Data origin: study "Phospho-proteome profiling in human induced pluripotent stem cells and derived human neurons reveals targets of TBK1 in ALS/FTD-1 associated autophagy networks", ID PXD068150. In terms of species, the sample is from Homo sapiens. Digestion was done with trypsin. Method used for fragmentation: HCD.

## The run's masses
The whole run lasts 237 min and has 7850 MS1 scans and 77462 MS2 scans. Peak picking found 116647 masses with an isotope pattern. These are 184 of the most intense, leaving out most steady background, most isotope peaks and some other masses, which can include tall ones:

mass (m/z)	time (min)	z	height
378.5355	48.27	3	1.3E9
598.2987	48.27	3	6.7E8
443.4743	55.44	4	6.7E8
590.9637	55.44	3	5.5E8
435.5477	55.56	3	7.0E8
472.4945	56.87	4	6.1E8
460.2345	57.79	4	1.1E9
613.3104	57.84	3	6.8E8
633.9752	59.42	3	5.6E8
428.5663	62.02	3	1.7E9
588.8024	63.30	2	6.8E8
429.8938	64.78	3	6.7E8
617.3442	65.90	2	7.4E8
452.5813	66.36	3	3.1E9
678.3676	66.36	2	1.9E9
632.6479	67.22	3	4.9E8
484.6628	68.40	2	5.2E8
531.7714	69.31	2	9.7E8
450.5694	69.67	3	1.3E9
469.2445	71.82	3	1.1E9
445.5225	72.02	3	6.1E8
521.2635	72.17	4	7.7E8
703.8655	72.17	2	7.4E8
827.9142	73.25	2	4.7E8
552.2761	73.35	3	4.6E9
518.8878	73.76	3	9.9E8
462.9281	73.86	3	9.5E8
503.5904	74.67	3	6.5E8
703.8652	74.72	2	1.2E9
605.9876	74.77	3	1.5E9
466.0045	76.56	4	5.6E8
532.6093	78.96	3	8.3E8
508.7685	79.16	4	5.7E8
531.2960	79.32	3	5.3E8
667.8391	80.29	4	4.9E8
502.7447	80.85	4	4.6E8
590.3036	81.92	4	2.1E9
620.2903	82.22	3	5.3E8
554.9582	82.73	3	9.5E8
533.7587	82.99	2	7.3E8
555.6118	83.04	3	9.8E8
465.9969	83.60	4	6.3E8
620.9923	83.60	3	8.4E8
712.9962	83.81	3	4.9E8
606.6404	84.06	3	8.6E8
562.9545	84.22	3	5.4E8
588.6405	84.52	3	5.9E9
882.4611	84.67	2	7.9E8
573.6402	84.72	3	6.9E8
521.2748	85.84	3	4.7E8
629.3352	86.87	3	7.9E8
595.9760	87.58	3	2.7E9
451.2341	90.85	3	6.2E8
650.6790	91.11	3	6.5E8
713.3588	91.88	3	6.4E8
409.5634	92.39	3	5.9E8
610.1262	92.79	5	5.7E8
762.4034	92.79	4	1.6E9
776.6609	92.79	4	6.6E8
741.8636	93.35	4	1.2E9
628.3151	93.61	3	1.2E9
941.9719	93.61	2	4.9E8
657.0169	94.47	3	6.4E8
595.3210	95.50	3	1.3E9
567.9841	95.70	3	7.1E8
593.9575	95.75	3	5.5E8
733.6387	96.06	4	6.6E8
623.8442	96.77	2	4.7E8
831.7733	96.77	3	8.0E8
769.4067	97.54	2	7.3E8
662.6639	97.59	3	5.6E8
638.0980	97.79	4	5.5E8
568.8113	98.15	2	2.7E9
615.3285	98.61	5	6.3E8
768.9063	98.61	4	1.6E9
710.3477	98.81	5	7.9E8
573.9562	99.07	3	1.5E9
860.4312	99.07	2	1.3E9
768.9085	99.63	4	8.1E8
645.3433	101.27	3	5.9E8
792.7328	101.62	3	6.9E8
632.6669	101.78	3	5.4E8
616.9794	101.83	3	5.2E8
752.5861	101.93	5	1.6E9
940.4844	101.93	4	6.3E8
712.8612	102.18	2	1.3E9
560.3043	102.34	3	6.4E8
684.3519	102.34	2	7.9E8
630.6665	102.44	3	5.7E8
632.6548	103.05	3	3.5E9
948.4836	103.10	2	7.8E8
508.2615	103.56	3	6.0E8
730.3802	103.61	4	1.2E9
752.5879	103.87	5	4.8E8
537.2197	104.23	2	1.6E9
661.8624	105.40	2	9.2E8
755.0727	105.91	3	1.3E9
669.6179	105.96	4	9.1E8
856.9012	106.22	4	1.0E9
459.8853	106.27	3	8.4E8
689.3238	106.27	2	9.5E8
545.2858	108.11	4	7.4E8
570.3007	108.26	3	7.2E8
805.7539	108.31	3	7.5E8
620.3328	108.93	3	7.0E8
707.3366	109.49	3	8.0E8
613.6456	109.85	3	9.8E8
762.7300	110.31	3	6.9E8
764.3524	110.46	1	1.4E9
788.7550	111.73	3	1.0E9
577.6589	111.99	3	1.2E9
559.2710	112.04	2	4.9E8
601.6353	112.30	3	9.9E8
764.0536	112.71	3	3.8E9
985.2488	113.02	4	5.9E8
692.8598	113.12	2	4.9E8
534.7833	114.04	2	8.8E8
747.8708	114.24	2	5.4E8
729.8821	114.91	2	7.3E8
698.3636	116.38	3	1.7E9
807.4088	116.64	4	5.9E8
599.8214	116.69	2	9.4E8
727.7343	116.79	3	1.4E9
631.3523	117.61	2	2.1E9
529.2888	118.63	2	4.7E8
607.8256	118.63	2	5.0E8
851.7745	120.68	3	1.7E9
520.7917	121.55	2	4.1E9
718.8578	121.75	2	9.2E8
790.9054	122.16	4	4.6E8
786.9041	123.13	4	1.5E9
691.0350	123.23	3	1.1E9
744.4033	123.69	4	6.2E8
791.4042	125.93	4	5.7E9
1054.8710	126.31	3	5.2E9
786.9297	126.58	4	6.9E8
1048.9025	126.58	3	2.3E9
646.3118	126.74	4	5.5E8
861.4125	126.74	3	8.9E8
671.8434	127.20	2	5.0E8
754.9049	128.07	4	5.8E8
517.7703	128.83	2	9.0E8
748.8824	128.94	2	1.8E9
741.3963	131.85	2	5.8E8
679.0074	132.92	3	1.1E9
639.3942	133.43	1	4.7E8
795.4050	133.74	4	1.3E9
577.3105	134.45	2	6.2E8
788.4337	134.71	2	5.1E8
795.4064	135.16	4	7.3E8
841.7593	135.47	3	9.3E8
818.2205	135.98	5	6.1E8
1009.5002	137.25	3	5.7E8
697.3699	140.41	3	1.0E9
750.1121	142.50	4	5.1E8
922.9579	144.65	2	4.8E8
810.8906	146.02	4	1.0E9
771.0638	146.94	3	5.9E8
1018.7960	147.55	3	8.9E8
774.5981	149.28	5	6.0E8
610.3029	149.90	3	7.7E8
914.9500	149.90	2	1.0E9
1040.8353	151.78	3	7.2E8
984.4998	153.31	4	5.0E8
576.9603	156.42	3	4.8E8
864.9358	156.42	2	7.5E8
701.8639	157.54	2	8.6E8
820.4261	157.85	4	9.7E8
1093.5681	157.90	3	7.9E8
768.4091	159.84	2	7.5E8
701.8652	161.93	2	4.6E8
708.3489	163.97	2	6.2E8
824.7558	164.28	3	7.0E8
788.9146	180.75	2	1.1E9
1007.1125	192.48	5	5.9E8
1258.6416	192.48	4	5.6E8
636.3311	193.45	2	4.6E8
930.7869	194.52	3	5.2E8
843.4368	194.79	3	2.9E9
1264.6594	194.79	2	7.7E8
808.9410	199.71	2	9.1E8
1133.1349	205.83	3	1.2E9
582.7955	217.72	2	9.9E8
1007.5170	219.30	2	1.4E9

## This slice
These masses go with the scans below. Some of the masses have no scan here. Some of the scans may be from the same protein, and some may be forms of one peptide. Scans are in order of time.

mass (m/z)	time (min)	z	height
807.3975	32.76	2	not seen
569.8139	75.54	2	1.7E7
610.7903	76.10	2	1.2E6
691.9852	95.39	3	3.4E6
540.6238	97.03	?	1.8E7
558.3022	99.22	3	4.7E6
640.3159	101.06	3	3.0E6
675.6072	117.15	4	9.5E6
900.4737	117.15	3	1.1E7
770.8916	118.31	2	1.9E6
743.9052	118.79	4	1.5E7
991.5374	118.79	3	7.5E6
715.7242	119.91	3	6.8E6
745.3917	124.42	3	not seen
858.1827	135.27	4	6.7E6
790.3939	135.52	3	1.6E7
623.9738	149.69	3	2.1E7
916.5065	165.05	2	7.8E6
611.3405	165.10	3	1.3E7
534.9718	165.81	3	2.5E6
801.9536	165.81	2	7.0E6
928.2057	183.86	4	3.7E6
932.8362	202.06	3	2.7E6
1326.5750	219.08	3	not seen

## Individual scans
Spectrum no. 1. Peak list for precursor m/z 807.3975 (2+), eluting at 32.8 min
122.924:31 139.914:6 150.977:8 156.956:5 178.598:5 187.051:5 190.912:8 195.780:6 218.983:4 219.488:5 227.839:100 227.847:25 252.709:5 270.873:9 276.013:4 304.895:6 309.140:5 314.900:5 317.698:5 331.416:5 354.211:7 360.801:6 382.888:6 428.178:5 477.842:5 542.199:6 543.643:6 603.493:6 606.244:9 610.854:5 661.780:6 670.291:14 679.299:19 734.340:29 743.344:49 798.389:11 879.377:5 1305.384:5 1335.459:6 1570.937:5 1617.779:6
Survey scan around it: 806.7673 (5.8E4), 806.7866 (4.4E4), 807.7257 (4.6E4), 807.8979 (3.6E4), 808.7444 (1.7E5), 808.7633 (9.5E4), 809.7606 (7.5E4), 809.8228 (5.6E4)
Peptide call: not identified

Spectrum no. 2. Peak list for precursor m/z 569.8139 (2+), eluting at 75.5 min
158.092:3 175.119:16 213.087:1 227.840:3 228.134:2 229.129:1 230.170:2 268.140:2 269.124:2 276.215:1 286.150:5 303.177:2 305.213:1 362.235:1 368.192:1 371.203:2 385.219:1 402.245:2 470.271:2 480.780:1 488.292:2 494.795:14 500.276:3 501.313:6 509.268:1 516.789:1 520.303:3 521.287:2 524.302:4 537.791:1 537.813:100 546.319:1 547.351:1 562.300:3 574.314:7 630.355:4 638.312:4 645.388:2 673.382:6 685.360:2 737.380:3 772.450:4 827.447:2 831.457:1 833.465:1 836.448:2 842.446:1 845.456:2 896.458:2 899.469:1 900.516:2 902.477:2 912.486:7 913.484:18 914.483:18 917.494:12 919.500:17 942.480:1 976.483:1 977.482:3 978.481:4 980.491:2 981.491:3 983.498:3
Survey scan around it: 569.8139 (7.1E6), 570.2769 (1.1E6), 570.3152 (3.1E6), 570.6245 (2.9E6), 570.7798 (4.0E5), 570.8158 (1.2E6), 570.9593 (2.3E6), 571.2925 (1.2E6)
Peptide call: (tmtpro)-GM(ox)EVVQR (probable)
What each peak is: 158.092 -> y1-NH3, 175.119 -> y1, 286.150 -> y2-NH3, 303.177 -> y2, 305.213 -> whole tag, 362.235 -> b1, 385.219 -> y3-NH3, 402.245 -> y3, 501.313 -> y4, 509.268 -> b2, 537.813 -> precursor-CH4SO 2+, 574.314 -> b3-CH4SO, 630.355 -> y5, 638.312 -> b3, 673.382 -> b4-CH4SO, 737.380 -> b4, 772.450 -> b5-CH4SO, 836.448 -> b5

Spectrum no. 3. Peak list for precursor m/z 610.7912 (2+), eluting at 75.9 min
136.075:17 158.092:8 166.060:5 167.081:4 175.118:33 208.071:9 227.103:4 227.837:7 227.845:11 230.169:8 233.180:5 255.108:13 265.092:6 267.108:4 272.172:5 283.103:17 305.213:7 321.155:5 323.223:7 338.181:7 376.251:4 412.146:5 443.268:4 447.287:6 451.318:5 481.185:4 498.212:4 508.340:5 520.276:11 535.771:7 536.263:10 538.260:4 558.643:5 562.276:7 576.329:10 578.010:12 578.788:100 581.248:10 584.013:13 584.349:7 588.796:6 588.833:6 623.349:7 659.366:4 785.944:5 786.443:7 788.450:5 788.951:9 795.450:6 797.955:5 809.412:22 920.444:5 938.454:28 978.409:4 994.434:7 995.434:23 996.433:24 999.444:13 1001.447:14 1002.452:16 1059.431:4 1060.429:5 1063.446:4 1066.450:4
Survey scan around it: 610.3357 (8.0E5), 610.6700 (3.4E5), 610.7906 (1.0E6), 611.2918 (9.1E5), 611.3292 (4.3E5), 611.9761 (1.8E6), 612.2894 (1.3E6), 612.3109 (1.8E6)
Peptide call: (tmtpro)-AAEM(ox)C(cam)YR (secure)
What each peak is: 136.075 -> imm(Y), 158.092 -> y1-NH3, 175.118 -> y1, 305.213 -> whole tag, 321.155 -> y2-NH3, 338.181 -> y2, 376.251 -> b1, 447.287 -> b2, 481.185 -> y3-NH3, 498.212 -> y3, 576.329 -> b3, 578.788 -> precursor-CH4SO 2+, 581.248 -> y4-CH4SO, 659.366 -> b4-CH4SO

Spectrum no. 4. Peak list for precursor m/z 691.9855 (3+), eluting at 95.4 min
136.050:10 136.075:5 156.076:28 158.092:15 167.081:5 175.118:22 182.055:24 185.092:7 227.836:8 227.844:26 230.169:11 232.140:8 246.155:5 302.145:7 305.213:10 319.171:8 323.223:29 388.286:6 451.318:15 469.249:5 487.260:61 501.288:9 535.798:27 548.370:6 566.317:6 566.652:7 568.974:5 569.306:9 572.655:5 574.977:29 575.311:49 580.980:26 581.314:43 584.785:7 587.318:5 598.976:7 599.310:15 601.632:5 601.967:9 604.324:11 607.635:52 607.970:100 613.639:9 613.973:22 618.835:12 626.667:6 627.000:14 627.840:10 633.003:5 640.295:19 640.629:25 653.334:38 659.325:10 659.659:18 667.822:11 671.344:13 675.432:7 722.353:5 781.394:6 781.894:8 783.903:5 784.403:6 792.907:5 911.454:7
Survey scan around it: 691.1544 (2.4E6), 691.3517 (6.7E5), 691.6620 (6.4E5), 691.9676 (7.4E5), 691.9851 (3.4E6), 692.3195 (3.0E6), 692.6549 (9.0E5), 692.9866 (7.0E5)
Peptide call: no reliable match

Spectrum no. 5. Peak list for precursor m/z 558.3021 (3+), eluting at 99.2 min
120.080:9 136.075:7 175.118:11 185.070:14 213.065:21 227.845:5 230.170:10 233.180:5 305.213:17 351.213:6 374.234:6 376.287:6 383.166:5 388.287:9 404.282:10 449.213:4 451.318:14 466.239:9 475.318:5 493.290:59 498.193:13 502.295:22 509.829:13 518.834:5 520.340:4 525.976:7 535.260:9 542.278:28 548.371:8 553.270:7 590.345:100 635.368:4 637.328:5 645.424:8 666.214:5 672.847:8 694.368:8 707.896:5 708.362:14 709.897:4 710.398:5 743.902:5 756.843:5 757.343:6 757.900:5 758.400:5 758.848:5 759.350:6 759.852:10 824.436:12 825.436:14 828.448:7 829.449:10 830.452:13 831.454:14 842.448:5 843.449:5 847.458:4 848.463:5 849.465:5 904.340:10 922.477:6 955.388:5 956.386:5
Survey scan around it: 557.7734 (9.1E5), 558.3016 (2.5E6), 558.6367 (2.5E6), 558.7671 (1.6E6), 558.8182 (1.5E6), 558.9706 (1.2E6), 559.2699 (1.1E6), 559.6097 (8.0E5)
Peptide call: (tmtpro)-VADPPRDS(ph)K(tmtpro) (secure)
What each peak is: 305.213 -> whole tag, 351.213 -> internal PPR, 376.287 -> a1, 404.282 -> b1, 451.318 -> y1, 466.239 -> internal DPPR, 475.318 -> b2, 493.290 -> y6-H3PO4 2+, 520.340 -> y2-H3PO4, 542.278 -> y6 2+, 590.345 -> b3, 635.368 -> y3-H3PO4

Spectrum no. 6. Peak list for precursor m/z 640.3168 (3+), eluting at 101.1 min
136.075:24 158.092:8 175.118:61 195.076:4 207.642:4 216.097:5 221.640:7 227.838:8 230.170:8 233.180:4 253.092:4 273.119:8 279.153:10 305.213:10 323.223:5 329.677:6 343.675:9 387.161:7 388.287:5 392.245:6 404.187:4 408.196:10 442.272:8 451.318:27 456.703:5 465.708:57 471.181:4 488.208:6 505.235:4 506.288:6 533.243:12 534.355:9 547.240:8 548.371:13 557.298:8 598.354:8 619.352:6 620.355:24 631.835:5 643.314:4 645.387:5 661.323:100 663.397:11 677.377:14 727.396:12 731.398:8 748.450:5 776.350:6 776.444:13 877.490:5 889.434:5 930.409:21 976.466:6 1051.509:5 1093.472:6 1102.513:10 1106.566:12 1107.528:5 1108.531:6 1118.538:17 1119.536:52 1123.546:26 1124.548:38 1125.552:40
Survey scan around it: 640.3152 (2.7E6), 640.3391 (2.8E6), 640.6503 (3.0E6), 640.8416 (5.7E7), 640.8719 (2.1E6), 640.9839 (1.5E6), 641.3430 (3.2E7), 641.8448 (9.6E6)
Peptide call: (tmtpro)-HDEEDYVEM(ox)K(tmtpro) (secure)
What each peak is: 136.075 -> imm(Y), 221.640 -> b1 2+, 279.153 -> b2 2+, 305.213 -> whole tag, 343.675 -> b3 2+, 408.196 -> b4 2+, 442.272 -> b1, 451.318 -> y1, 456.703 -> b5-H2O 2+, 465.708 -> b5 2+, 534.355 -> y2-CH4SO, 547.240 -> b6 2+, 557.298 -> b2, 598.354 -> y2, 663.397 -> y3-CH4SO, 727.396 -> y3, 930.409 -> b5, 1093.472 -> b6
Probable second peptide in the scan: (tmtpro)-SLDGVTNDR (2+), giving 175.118 -> y1, 404.187 -> y3, 505.235 -> y4, 620.355 -> b3, 661.323 -> y6, 677.377 -> b4, 776.350 -> y7, 776.444 -> b5, 877.490 -> b6, 889.434 -> y8, 1106.566 -> b8

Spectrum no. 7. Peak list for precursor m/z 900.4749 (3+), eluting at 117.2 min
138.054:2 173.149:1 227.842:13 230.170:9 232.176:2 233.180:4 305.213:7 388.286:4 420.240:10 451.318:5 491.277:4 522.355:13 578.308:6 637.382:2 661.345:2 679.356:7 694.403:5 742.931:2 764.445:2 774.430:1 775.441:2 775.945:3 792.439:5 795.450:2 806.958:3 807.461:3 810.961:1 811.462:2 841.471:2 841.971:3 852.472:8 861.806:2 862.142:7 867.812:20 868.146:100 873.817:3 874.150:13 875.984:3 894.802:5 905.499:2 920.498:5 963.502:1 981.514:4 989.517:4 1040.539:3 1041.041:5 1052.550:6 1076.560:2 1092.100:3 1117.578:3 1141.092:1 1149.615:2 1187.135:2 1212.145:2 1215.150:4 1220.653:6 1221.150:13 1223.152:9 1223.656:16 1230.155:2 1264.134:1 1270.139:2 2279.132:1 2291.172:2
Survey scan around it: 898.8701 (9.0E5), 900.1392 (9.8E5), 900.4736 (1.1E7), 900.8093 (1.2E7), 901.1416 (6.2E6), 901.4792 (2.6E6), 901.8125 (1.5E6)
Peptide call: (tmtpro)-DASTLQS(ph)QK(tmtpro)AEGTGDAK(tmtpro) (secure)
What each peak is: 305.213 -> whole tag, 420.240 -> b1, 451.318 -> y1, 491.277 -> b2, 522.355 -> y2, 578.308 -> b3, 637.382 -> y3, 661.345 -> b4-H2O, 679.356 -> b4, 694.403 -> y4, 742.931 -> y9 2+, 764.445 -> a5, 774.430 -> b5-H2O, 775.441 -> b9-H3PO4 2+, 775.945 -> b9-H3PO4 2+ isotope, 792.439 -> b5, 795.450 -> y5, 806.958 -> y10 2+, 807.461 -> y10 2+ isotope, 810.961 -> b10-H3PO4 2+, 811.462 -> b10-H3PO4 2+ isotope, 841.471 -> y11-H3PO4 2+, 841.971 -> y11-H3PO4 2+ isotope, 852.472 -> y6, 867.812 -> precursor-H3PO4 3+, 894.802 -> precursor-NH3 3+, 905.499 -> y12-H3PO4 2+, 920.498 -> b6, 963.502 -> y7-H2O, 981.514 -> y7, 989.517 -> b7-H3PO4, 1040.539 -> b15-H3PO4 2+, 1041.041 -> b15-H3PO4 2+ isotope, 1052.550 -> y8, 1117.578 -> b8-H3PO4

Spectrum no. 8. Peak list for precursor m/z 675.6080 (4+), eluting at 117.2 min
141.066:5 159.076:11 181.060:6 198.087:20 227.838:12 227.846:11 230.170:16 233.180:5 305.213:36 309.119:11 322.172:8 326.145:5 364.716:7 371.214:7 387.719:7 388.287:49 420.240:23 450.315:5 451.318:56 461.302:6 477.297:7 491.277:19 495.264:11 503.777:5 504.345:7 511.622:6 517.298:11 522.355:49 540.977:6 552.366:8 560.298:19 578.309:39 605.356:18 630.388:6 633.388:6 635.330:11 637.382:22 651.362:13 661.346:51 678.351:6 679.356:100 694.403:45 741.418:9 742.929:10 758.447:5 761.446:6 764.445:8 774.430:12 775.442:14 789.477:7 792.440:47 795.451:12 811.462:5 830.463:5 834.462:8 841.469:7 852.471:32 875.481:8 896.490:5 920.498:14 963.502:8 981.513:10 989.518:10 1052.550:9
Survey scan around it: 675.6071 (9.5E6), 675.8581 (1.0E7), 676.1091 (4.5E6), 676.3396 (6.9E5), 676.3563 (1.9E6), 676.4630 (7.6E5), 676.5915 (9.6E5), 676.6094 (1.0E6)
Same neutral mass as scan 7, at another charge and at about the same time. The peaks in common include that scan's y2, y3, y4, y5, y6, y7, y8 and y9 2+.
Peptide call: (tmtpro)-DASTLQS(ph)QK(tmtpro)AEGTGDAK(tmtpro) (secure)
What each peak is: 141.066 -> internal AS-H2O, 159.076 -> internal AS, 305.213 -> whole tag, 420.240 -> b1, 451.318 -> y1, 491.277 -> b2, 504.345 -> y2-H2O, 522.355 -> y2, 560.298 -> b3-H2O, 578.309 -> b3, 633.388 -> internal K(tmtpro)AE, 637.382 -> y3, 651.362 -> a4, 661.346 -> b4-H2O, 679.356 -> b4, 694.403 -> y4, 742.929 -> y9 2+, 761.446 -> internal QK(tmtpro)AE, 764.445 -> a5, 774.430 -> b5-H2O, 775.442 -> b9-H3PO4 2+, 792.440 -> b5, 795.451 -> y5, 834.462 -> y6-H2O, 841.469 -> y11-H3PO4 2+, 852.471 -> y6, 875.481 -> b11-H3PO4 2+, 920.498 -> b6, 963.502 -> y7-H2O, 981.513 -> y7, 989.518 -> b7-H3PO4, 1052.550 -> y8

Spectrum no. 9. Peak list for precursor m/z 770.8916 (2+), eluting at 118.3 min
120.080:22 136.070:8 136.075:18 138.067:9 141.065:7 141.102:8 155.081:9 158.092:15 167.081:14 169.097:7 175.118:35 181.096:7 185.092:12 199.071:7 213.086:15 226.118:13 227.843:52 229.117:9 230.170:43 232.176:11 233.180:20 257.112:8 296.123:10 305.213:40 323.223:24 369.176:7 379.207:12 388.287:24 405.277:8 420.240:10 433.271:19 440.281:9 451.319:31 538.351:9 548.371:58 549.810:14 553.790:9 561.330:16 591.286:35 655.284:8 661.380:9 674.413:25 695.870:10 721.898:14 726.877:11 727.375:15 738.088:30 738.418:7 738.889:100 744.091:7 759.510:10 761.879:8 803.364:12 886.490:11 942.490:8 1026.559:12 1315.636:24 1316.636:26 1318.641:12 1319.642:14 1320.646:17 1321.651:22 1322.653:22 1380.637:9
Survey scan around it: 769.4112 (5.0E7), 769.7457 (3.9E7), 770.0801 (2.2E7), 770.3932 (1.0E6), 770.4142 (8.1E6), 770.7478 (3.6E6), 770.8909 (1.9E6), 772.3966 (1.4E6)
Peptide call: (tmtpro)-QQLPDM(ox)EFGR (secure)
What each peak is: 120.080 -> imm(F), 158.092 -> y1-NH3, 175.118 -> y1, 305.213 -> whole tag, 379.207 -> y3, 405.277 -> a1, 433.271 -> b1, 561.330 -> b2, 591.286 -> y5-CH4SO, 655.284 -> y5, 674.413 -> b3, 738.889 -> precursor-CH4SO 2+, 761.879 -> precursor-H2O 2+, 803.364 -> y7-CH4SO, 886.490 -> b5

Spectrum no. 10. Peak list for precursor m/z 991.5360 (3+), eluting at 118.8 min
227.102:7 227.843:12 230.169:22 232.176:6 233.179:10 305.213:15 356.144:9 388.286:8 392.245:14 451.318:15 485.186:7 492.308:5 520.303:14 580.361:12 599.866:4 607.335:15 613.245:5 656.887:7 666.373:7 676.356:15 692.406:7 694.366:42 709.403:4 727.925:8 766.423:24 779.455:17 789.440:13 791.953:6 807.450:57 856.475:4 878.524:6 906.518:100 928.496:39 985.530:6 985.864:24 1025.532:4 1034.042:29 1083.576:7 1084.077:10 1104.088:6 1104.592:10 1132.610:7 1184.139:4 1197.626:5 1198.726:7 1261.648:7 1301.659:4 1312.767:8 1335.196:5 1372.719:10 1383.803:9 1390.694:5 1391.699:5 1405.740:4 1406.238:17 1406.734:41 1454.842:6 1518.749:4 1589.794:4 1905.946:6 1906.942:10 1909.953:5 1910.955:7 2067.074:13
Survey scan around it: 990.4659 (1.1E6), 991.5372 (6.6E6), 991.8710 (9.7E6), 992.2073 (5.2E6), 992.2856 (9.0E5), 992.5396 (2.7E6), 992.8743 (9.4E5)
Peptide call: (tmtpro)-SQSSIVPEEEQAANK(tmtpro)GEEK(tmtpro) (secure)
What each peak is: 227.102 -> internal PE, 305.213 -> whole tag, 356.144 -> internal PEE, 392.245 -> b1, 451.318 -> y1, 485.186 -> internal PEEE, 492.308 -> a2, 520.303 -> b2, 580.361 -> y2, 599.866 -> y5 2+, 607.335 -> b3, 613.245 -> internal PEEEQ, 656.887 -> y6 2+, 666.373 -> a4, 676.356 -> b4-H2O, 692.406 -> y7 2+, 694.366 -> b4, 709.403 -> y3, 727.925 -> y8 2+, 766.423 -> y4, 779.455 -> a5, 789.440 -> b5-H2O, 791.953 -> y9 2+, 807.450 -> b5, 856.475 -> y10 2+, 878.524 -> a6, 906.518 -> b6, 985.864 -> precursor-NH3 3+, 1025.532 -> y13-NH3 2+, 1034.042 -> y13 2+, 1083.576 -> y14 2+, 1084.077 -> y14 2+ isotope, 1104.088 -> b15 2+, 1104.592 -> b15 2+ isotope, 1132.610 -> b8, 1198.726 -> y5, 1261.648 -> b9, 1312.767 -> y6, 1383.803 -> y7, 1390.694 -> b10, 1391.699 -> b10 isotope, 1454.842 -> y8, 1518.749 -> b11, 1589.794 -> b12, 2067.074 -> y13

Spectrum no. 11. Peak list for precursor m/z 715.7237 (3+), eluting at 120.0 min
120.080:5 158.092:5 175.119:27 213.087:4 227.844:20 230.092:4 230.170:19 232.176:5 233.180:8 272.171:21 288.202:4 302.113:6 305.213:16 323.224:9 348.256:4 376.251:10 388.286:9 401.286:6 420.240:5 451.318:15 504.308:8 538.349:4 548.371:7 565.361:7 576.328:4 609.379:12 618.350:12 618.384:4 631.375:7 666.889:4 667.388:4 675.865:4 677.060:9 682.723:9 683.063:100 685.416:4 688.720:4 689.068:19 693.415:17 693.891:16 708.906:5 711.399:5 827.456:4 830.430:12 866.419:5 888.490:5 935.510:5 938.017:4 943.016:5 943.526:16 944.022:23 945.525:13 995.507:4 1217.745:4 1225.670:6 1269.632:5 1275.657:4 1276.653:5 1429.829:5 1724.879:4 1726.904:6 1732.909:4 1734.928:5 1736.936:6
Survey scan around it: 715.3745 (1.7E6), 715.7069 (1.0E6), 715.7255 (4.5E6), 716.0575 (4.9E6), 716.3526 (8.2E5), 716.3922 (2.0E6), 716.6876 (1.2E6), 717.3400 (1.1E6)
Peptide call: (tmtpro)-AQNPDAK(tmtpro)T(ph)TELIR (secure)
What each peak is: 158.092 -> y1-NH3, 175.119 -> y1, 288.202 -> y2, 305.213 -> whole tag, 348.256 -> a1, 376.251 -> b1, 401.286 -> y3, 504.308 -> b2, 609.379 -> y8-H3PO4 2+, 618.350 -> b3, 631.375 -> y5, 666.889 -> y9-H3PO4 2+, 667.388 -> b7 2+, 683.063 -> precursor-H3PO4 3+, 708.906 -> b8-H3PO4 2+, 830.430 -> b5, 1217.745 -> y8-H3PO4, 1429.829 -> y10-H3PO4

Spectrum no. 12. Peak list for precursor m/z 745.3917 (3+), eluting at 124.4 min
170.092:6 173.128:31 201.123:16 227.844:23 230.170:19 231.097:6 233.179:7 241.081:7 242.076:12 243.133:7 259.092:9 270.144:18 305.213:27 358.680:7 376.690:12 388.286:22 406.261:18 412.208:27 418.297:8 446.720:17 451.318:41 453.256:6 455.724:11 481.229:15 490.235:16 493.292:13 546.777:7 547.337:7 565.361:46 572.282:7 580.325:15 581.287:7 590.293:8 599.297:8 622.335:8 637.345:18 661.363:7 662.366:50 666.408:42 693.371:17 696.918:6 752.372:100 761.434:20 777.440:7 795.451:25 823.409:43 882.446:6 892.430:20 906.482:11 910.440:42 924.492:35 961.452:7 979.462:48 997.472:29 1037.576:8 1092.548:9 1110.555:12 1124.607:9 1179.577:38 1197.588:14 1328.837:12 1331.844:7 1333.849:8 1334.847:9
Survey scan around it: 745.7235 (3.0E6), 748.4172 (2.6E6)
Peptide call: (tmtpro)-TSSGDASSLSIEETNK(tmtpro) (secure)
What each peak is: 173.128 -> internal SL-CO, 201.123 -> internal SL, 231.097 -> internal ET, 241.081 -> internal EE-H2O, 243.133 -> internal IE, 259.092 -> internal EE, 305.213 -> whole tag, 406.261 -> b1, 451.318 -> y1, 493.292 -> b2, 565.361 -> y2, 580.325 -> b3, 637.345 -> b4, 666.408 -> y3, 752.372 -> b5, 777.440 -> y4-H2O, 795.451 -> y4, 823.409 -> b6, 882.446 -> a7, 892.430 -> b7-H2O, 906.482 -> y5-H2O, 910.440 -> b7, 924.492 -> y5, 979.462 -> b8-H2O, 997.472 -> b8, 1037.576 -> y6, 1092.548 -> b9-H2O, 1110.555 -> b9, 1124.607 -> y7, 1179.577 -> b10-H2O, 1197.588 -> b10

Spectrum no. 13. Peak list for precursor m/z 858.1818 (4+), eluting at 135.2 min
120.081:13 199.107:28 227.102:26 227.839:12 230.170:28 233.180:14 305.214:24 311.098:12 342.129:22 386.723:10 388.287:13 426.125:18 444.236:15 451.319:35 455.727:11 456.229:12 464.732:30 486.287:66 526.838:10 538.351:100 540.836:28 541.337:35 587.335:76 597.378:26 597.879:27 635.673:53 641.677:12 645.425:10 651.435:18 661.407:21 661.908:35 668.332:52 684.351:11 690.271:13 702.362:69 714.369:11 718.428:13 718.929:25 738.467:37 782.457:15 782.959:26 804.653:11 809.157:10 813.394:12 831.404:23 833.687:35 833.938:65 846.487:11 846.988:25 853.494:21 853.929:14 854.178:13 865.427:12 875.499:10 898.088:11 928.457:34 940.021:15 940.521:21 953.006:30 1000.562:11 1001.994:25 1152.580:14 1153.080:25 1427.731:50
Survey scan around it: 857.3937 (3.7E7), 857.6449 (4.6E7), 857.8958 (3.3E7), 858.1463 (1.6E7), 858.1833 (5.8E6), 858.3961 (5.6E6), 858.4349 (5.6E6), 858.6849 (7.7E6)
Peptide call: (tmtpro)-NRQS(ph)DENNLK(tmtpro)DPGGSEFDSISK(tmtpro) (probable)
What each peak is: 120.081 -> imm(F), 305.214 -> whole tag, 386.723 -> b4-H3PO4 2+, 444.236 -> b5-H3PO4 2+, 451.319 -> y1, 538.351 -> y2, 651.435 -> y3, 668.332 -> b11 3+, 714.369 -> y11 2+, 738.467 -> y4, 833.687 -> precursor-H3PO4 4+, 833.938 -> precursor-H3PO4 4+ isotope, 853.494 -> y5, 853.929 -> precursor-NH3 4+, 854.178 -> precursor-NH3 4+ isotope, 898.088 -> b18 3+, 953.006 -> b11-H3PO4 2+, 1000.562 -> y6, 1001.994 -> b11 2+, 1427.731 -> y11

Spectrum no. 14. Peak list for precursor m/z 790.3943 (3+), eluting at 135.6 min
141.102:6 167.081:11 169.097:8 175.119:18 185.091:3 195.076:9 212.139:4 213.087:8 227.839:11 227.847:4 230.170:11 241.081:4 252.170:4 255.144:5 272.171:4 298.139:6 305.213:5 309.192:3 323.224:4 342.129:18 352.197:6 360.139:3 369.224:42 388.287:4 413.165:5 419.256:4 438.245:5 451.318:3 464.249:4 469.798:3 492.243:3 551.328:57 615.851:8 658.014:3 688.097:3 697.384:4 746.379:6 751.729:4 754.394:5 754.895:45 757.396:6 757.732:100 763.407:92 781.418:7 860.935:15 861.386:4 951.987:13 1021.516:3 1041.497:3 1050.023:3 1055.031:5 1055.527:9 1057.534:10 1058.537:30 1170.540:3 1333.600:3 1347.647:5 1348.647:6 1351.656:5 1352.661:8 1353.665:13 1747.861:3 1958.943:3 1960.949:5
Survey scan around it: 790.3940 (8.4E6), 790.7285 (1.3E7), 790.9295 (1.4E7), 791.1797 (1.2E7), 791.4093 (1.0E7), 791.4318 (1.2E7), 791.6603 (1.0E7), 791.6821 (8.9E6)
Peptide call: (tmtpro)-NSK(tmtpro)YEYDPDIS(ph)PPR (secure)
What each peak is: 175.119 -> y1, 185.091 -> internal DP-CO, 213.087 -> internal DP, 255.144 -> y2-NH3, 272.171 -> y2, 305.213 -> whole tag, 352.197 -> y3-NH3, 369.224 -> y3, 419.256 -> b1, 438.245 -> y4-H3PO4, 469.798 -> b3 2+, 551.328 -> b4 2+, 615.851 -> b5 2+, 697.384 -> b6 2+, 746.379 -> b7-NH3 2+, 754.895 -> b7 2+, 757.732 -> precursor-H3PO4 3+, 763.407 -> y7-H3PO4, 860.935 -> b9 2+, 861.386 -> y7, 951.987 -> b11-H3PO4 2+, 1041.497 -> y9-H3PO4, 1170.540 -> y10-H3PO4, 1333.600 -> y11-H3PO4

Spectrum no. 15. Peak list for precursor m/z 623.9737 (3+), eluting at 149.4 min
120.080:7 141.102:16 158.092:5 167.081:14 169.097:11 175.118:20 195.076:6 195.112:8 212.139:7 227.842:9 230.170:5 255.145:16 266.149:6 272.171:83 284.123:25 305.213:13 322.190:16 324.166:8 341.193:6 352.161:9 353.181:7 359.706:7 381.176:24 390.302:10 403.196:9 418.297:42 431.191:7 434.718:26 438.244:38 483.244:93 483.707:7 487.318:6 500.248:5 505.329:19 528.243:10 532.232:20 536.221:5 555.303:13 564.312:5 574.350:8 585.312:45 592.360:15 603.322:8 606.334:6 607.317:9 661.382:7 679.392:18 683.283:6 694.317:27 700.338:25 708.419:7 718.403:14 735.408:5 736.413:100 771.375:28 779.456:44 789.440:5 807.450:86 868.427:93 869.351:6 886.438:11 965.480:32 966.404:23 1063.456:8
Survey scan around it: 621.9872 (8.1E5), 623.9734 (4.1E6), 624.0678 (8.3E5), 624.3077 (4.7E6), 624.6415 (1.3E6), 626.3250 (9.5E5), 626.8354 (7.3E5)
Peptide call: (tmtpro)-LSSSGAPPADFPS(ph)PR (secure)
What each peak is: 120.080 -> imm(F), 141.102 -> internal AP-CO, 158.092 -> y1-NH3, 169.097 -> internal AP, 175.118 -> y1, 195.112 -> internal PP, 255.145 -> y2-NH3, 266.149 -> internal APP, 272.171 -> y2, 284.123 -> internal PAD, 305.213 -> whole tag, 341.193 -> y3-H3PO4, 381.176 -> internal PPAD, 390.302 -> a1, 418.297 -> b1, 431.191 -> internal PADF, 434.718 -> y8-H3PO4 2+, 438.244 -> y4-H3PO4, 483.244 -> y9-H3PO4 2+, 483.707 -> y8 2+, 487.318 -> b2-H2O, 505.329 -> b2, 528.243 -> internal PPADF, 532.232 -> y9 2+, 536.221 -> y4, 574.350 -> b3-H2O, 585.312 -> y5-H3PO4, 592.360 -> b3, 661.382 -> b4-H2O, 679.392 -> b4, 683.283 -> y5, 700.338 -> y6-H3PO4, 708.419 -> a5, 718.403 -> b5-H2O, 736.413 -> b5, 771.375 -> y7-H3PO4, 779.456 -> a6, 789.440 -> b6-H2O, 807.450 -> b6, 868.427 -> y8-H3PO4, 869.351 -> y7, 965.480 -> y9-H3PO4, 966.404 -> y8, 1063.456 -> y9

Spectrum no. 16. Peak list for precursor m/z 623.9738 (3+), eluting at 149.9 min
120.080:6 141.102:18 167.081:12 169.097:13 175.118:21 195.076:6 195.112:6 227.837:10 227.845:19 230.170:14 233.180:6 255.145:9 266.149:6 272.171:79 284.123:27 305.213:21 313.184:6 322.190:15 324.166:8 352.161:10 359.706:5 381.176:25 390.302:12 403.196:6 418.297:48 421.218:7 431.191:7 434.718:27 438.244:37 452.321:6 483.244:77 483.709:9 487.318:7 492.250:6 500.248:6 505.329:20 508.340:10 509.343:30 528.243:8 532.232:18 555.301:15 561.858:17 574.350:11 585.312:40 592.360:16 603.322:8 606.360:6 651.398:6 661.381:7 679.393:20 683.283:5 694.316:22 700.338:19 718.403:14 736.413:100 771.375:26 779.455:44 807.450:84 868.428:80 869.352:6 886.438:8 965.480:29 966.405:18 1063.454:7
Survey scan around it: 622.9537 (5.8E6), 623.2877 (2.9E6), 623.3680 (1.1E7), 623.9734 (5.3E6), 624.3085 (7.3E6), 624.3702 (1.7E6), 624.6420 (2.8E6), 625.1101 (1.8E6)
Same precursor as scan 15. Recurring here: that scan's y1, y2, y5, y7, y8, y8 2+, y9 and y9 2+.
Peptide call: (tmtpro)-LSSSGAPPADFPS(ph)PR (secure)
What each peak is: 120.080 -> imm(F), 141.102 -> internal AP-CO, 169.097 -> internal AP, 175.118 -> y1, 195.112 -> internal PP, 255.145 -> y2-NH3, 266.149 -> internal APP, 272.171 -> y2, 284.123 -> internal PAD, 305.213 -> whole tag, 381.176 -> internal PPAD, 390.302 -> a1, 418.297 -> b1, 431.191 -> internal PADF, 434.718 -> y8-H3PO4 2+, 438.244 -> y4-H3PO4, 483.244 -> y9-H3PO4 2+, 483.709 -> y8 2+, 487.318 -> b2-H2O, 505.329 -> b2, 528.243 -> internal PPADF, 532.232 -> y9 2+, 574.350 -> b3-H2O, 585.312 -> y5-H3PO4, 592.360 -> b3, 651.398 -> a4, 661.381 -> b4-H2O, 679.393 -> b4, 683.283 -> y5, 700.338 -> y6-H3PO4, 718.403 -> b5-H2O, 736.413 -> b5, 771.375 -> y7-H3PO4, 779.455 -> a6, 807.450 -> b6, 868.428 -> y8-H3PO4, 869.352 -> y7, 965.480 -> y9-H3PO4, 966.405 -> y8, 1063.454 -> y9

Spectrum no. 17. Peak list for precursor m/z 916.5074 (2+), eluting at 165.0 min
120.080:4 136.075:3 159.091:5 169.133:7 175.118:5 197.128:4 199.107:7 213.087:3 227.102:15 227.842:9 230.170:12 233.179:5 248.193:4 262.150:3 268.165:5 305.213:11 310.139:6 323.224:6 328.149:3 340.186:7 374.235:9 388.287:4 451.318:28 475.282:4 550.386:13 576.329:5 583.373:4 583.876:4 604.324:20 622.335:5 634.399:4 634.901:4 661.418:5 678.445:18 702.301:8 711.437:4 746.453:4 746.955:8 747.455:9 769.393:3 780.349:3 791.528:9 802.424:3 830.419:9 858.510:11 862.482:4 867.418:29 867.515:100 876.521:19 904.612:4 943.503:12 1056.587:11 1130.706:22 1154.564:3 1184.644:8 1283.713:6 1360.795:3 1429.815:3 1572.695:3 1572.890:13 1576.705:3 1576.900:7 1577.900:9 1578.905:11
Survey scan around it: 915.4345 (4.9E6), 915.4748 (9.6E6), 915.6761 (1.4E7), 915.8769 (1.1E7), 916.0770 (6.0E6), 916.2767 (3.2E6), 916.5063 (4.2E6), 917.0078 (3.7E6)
Peptide call: (tmtpro)-S(ph)TEPELIQVK(tmtpro) (secure)
What each peak is: 199.107 -> internal EP-CO, 227.102 -> internal EP, 305.213 -> whole tag, 310.139 -> internal TEP-H2O, 328.149 -> internal TEP, 340.186 -> internal PEL, 451.318 -> y1, 475.282 -> b2-H3PO4, 550.386 -> y2, 604.324 -> b3-H3PO4, 661.418 -> y3-NH3, 678.445 -> y3, 702.301 -> b3, 791.528 -> y4, 830.419 -> b5-H3PO4, 867.515 -> precursor-H3PO4 2+, 904.612 -> y5, 943.503 -> b6-H3PO4, 1056.587 -> b7-H3PO4, 1130.706 -> y7, 1154.564 -> b7, 1184.644 -> b8-H3PO4, 1283.713 -> b9-H3PO4, 1360.795 -> y9

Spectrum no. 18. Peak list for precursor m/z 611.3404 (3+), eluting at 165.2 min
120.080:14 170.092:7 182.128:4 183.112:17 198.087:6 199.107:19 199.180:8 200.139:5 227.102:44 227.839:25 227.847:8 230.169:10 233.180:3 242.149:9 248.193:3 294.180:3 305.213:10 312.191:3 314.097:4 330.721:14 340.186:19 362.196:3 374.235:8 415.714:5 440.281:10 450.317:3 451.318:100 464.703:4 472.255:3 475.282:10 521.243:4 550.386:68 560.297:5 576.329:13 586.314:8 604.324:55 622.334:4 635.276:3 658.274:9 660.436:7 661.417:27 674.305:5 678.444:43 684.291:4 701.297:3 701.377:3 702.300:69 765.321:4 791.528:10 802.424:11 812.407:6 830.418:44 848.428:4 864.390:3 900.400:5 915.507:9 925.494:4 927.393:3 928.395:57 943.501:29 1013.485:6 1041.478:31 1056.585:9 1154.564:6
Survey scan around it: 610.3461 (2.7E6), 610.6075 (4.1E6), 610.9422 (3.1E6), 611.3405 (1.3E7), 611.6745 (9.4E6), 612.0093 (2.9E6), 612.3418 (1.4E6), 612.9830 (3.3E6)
Same neutral mass as scan 17, at another charge and at about the same time. The peaks in common include that scan's b3, b7, y1, y2, y3 and y4.
Peptide call: (tmtpro)-S(ph)TEPELIQVK(tmtpro) (favoured); (tmtpro)-ST(ph)EPELIQVK(tmtpro) (outside chance)
What each peak is for the leading candidate: 199.107 -> internal EP-CO, 227.102 -> internal EP, 242.149 -> internal IQ, 305.213 -> whole tag, 340.186 -> internal PEL, 451.318 -> y1, 475.282 -> b2-H3PO4, 550.386 -> y2, 604.324 -> b3-H3PO4, 660.436 -> y3-H2O, 661.417 -> y3-NH3, 674.305 -> a3, 678.444 -> y3, 684.291 -> b3-H2O, 701.377 -> b4-H3PO4, 702.300 -> b3, 791.528 -> y4, 830.418 -> b5-H3PO4, 900.400 -> a5, 928.395 -> b5, 943.501 -> b6-H3PO4, 1013.485 -> a6, 1041.478 -> b6, 1056.585 -> b7-H3PO4, 1154.564 -> b7

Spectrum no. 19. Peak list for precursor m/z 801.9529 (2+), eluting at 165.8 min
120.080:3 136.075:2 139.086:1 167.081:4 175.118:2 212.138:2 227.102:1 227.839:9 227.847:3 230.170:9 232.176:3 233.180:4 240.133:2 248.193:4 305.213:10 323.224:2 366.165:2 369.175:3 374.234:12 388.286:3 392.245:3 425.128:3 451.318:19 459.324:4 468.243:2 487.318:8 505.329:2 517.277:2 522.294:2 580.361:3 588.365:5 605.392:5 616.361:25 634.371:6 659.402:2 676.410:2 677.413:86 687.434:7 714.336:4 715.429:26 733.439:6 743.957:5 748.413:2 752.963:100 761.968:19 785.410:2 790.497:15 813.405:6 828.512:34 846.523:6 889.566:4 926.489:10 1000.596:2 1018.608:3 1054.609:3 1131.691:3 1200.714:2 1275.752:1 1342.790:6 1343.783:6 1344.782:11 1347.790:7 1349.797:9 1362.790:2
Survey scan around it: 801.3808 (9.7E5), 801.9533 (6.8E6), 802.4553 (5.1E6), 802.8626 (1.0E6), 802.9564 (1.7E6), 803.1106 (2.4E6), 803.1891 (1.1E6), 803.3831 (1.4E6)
Peptide call: (tmtpro)-S(ph)LEVIPEK(tmtpro) (secure)
What each peak is: 227.102 -> internal PE, 305.213 -> whole tag, 451.318 -> y1, 487.318 -> b2-H3PO4, 580.361 -> y2, 616.361 -> b3-H3PO4, 659.402 -> y3-H2O, 677.413 -> y3, 714.336 -> b3, 715.429 -> b4-H3PO4, 752.963 -> precursor-H3PO4 2+, 785.410 -> a4, 790.497 -> y4, 813.405 -> b4, 828.512 -> b5-H3PO4, 889.566 -> y5, 926.489 -> b5, 1000.596 -> y6-H2O, 1018.608 -> y6, 1054.609 -> b7-H3PO4, 1131.691 -> y7

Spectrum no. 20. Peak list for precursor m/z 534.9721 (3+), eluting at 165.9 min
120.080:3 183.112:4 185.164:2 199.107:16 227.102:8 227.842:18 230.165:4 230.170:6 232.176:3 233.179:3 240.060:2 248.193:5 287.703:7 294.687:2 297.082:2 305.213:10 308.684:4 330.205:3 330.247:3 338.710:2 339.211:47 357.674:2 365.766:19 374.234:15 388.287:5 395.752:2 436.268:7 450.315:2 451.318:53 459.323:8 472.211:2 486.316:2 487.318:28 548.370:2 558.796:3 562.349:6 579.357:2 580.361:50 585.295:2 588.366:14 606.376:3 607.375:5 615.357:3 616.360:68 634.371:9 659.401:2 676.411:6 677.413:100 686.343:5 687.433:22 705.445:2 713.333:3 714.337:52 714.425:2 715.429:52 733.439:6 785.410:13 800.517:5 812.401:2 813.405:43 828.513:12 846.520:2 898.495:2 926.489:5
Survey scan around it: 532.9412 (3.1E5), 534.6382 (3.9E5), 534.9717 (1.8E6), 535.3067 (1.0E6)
Same neutral mass as scan 19, at another charge and at about the same time. Shared peaks include scan 19's b3, b4, b5, y1, y2 and y3.
Peptide call: (tmtpro)-S(ph)LEVIPEK(tmtpro) (secure)
What each peak is: 199.107 -> internal PE-CO, 227.102 -> internal PE, 305.213 -> whole tag, 330.205 -> y3-H2O 2+, 339.211 -> y3 2+, 395.752 -> y4 2+, 451.318 -> y1, 472.211 -> b1, 487.318 -> b2-H3PO4, 562.349 -> y2-H2O, 580.361 -> y2, 585.295 -> b2, 616.360 -> b3-H3PO4, 659.401 -> y3-H2O, 677.413 -> y3, 686.343 -> a3, 714.337 -> b3, 715.429 -> b4-H3PO4, 785.410 -> a4, 813.405 -> b4, 828.513 -> b5-H3PO4, 898.495 -> a5, 926.489 -> b5

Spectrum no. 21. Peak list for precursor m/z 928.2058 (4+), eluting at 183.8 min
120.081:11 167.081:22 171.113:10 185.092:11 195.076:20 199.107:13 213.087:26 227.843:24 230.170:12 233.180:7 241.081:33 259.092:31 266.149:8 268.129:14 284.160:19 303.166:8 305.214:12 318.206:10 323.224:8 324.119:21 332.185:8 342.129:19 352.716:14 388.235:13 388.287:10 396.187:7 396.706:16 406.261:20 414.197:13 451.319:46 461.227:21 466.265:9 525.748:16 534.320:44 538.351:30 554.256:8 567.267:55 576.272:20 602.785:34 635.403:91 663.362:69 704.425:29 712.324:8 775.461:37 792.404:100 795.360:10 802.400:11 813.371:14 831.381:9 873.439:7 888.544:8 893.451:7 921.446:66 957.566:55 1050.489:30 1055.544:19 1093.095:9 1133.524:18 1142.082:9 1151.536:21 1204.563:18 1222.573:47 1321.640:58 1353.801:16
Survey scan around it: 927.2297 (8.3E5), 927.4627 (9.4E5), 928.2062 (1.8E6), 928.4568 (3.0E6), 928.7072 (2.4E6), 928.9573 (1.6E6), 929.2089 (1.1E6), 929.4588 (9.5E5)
Peptide call: (tmtpro)-AK(tmtpro)LLEEMDQEFGVS(ph)T(ph)LVEEEFGQRR as its M+1 isotope (outside chance)
What each peak is: 120.081 -> imm(F), 305.214 -> whole tag, 332.185 -> y5 2+, 396.706 -> y6 2+, 461.227 -> y7 2+, 525.748 -> y8 2+, 663.362 -> y5, 792.404 -> y6, 921.446 -> y7, 1050.489 -> y8, 1321.640 -> b17-NH3 2+

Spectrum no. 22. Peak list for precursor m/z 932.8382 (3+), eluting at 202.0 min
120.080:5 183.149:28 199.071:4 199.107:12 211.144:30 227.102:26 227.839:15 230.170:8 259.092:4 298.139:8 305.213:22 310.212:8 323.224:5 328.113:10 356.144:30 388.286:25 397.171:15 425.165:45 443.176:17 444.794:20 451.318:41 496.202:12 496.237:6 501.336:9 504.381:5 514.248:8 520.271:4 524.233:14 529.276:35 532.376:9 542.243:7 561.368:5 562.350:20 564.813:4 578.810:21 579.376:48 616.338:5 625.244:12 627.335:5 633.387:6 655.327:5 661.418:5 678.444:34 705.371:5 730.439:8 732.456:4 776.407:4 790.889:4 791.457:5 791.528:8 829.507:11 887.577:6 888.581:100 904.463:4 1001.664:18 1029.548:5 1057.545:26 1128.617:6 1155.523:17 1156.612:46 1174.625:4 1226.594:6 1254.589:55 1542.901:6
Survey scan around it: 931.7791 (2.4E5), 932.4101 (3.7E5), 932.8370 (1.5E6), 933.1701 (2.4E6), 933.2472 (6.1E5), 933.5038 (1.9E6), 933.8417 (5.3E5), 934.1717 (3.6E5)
Peptide call: (tmtpro)-STSSAM(ox)SGSHQDLSVIQPIVK(tmtpro) (outside chance); (tmtpro)-STSSAM(ox)SGSHQDLSVIPQIVK(tmtpro) (outside chance); (tmtpro)-DAC(cam)VNNSALGGEVYRLPPQK(tmtpro) (outside chance)
What each peak is for the leading candidate: 305.213 -> whole tag, 444.794 -> y5 2+, 451.318 -> y1, 501.336 -> y6 2+, 532.376 -> y2-H2O, 888.581 -> y5, 1001.664 -> y6

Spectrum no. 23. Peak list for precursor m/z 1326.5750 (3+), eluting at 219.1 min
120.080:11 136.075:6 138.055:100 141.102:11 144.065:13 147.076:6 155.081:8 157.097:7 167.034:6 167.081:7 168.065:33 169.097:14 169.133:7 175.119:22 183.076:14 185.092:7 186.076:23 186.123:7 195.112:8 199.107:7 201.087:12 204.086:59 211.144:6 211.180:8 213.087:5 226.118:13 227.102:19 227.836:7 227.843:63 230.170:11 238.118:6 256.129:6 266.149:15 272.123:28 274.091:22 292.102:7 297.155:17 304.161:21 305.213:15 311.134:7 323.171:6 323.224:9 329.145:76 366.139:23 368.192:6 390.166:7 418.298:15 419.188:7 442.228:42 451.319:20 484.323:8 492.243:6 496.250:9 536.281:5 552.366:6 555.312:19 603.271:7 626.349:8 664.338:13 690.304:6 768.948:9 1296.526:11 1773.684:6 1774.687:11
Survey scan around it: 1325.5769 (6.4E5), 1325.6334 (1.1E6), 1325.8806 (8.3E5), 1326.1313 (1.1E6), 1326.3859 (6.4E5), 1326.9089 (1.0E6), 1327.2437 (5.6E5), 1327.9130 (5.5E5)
Peptide call: (ac)-SAAGLLAPAPAQAGAPPAPEYYPEEDEELES(ph)AEDDER (uncertain); (ac)-SAAGLLAPAPAQAGAPPAPEY(ph)YPEEDEELESAEDDER (outside chance); (ac)-SAAGLLAPAPAQAGAPPAPEYY(ph)PEEDEELESAEDDER (outside chance)
What each peak is for the leading candidate: 136.075 -> imm(Y), 175.119 -> y1, 183.076 -> b2-H2O, 201.087 -> b2, 226.118 -> internal GAP, 266.149 -> internal PAP, 272.123 -> b3, 297.155 -> internal PAQ, 304.161 -> y2, 311.134 -> b4-H2O, 323.171 -> internal GAPP, 329.145 -> b4, 368.192 -> internal APAQ, 390.166 -> internal PEY, 419.188 -> y3, 442.228 -> b5, 492.243 -> internal PPAPE, 496.250 -> internal PAQAGA, 536.281 -> internal PAPAQA, 555.312 -> b6, 626.349 -> b7, 1773.684 -> y15-H3PO4, 1774.687 -> y15-H3PO4 isotope

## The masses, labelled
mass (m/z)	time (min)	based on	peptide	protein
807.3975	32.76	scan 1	unlabelled	-
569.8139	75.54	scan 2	(tmtpro)-GM(ox)EVVQR	PPWD1
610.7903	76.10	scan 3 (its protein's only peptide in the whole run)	(tmtpro)-AAEM(ox)C(cam)YR	SKIC3 (rests on one peptide)
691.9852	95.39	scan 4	unlabelled	-
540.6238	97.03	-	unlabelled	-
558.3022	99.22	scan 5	(tmtpro)-VADPPRDS(ph)K(tmtpro)	SLC1A5
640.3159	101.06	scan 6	(tmtpro)-HDEEDYVEM(ox)K(tmtpro)	SUDS3
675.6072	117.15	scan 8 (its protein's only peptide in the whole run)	(tmtpro)-DASTLQS(ph)QK(tmtpro)AEGTGDAK(tmtpro)	HMGN4 (rests on one peptide)
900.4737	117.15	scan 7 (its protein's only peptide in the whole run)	(tmtpro)-DASTLQS(ph)QK(tmtpro)AEGTGDAK(tmtpro)	HMGN4 (rests on one peptide)
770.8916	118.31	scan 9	(tmtpro)-QQLPDM(ox)EFGR	PPWD1
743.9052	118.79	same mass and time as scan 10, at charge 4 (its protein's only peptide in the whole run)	(tmtpro)-SQSSIVPEEEQAANK(tmtpro)GEEK(tmtpro)	SMARCE1 (rests on one peptide)
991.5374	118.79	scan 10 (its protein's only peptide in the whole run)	(tmtpro)-SQSSIVPEEEQAANK(tmtpro)GEEK(tmtpro)	SMARCE1 (rests on one peptide)
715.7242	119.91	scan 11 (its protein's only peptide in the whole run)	(tmtpro)-AQNPDAK(tmtpro)T(ph)TELIR	TFAM (rests on one peptide)
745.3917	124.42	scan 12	(tmtpro)-TSSGDASSLSIEETNK(tmtpro)	SART1
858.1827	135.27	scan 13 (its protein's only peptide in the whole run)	(tmtpro)-NRQS(ph)DENNLK(tmtpro)DPGGSEFDSISK(tmtpro)	ILRUN (rests on one peptide)
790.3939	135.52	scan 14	(tmtpro)-NSK(tmtpro)YEYDPDIS(ph)PPR	BUD13
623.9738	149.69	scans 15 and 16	(tmtpro)-LSSSGAPPADFPS(ph)PR	HELB
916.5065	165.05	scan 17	(tmtpro)-S(ph)TEPELIQVK(tmtpro)	SLC1A5
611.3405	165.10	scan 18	(tmtpro)-S(ph)TEPELIQVK(tmtpro) (site uncertain)	SLC1A5
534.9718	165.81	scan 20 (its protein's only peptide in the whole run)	(tmtpro)-S(ph)LEVIPEK(tmtpro)	PLCL2 (rests on one peptide)
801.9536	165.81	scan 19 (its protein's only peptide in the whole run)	(tmtpro)-S(ph)LEVIPEK(tmtpro)	PLCL2 (rests on one peptide)
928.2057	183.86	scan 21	(tmtpro)-AK(tmtpro)LLEEMDQEFGVS(ph)T(ph)LVEEEFGQRR as its M+1 isotope (only a guess)	SART1, if the peptide is right
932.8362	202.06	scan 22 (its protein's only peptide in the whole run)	(tmtpro)-STSSAM(ox)SGSHQDLSVIQPIVK(tmtpro) (only a guess)	RAB3IP, if the peptide is right (rests on one peptide)
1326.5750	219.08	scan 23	(ac)-SAAGLLAPAPAQAGAPPAPEYYPEEDEELES(ph)AEDDER (site uncertain)	SUDS3

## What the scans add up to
- Scans 2 and 9: 2 peptides of Peptidylprolyl isomerase domain and WD repeat-containing protein 1 (PPWD1, Q96BP3). These scans cover residues 333-342 and 615-621 of its 646 residues.
- Scans 5, 17 and 18: 2 peptides of Neutral amino acid transporter B(0) (SLC1A5, Q15758). These scans cover residues 2-10 and 493-502 of its 541 residues.
- Scans 6 and 23: 2 peptides of Sin3 histone deacetylase corepressor complex component SDS3 (SUDS3, Q9H7L9). These scans cover residues 2-38 and 60-69 of its 328 residues.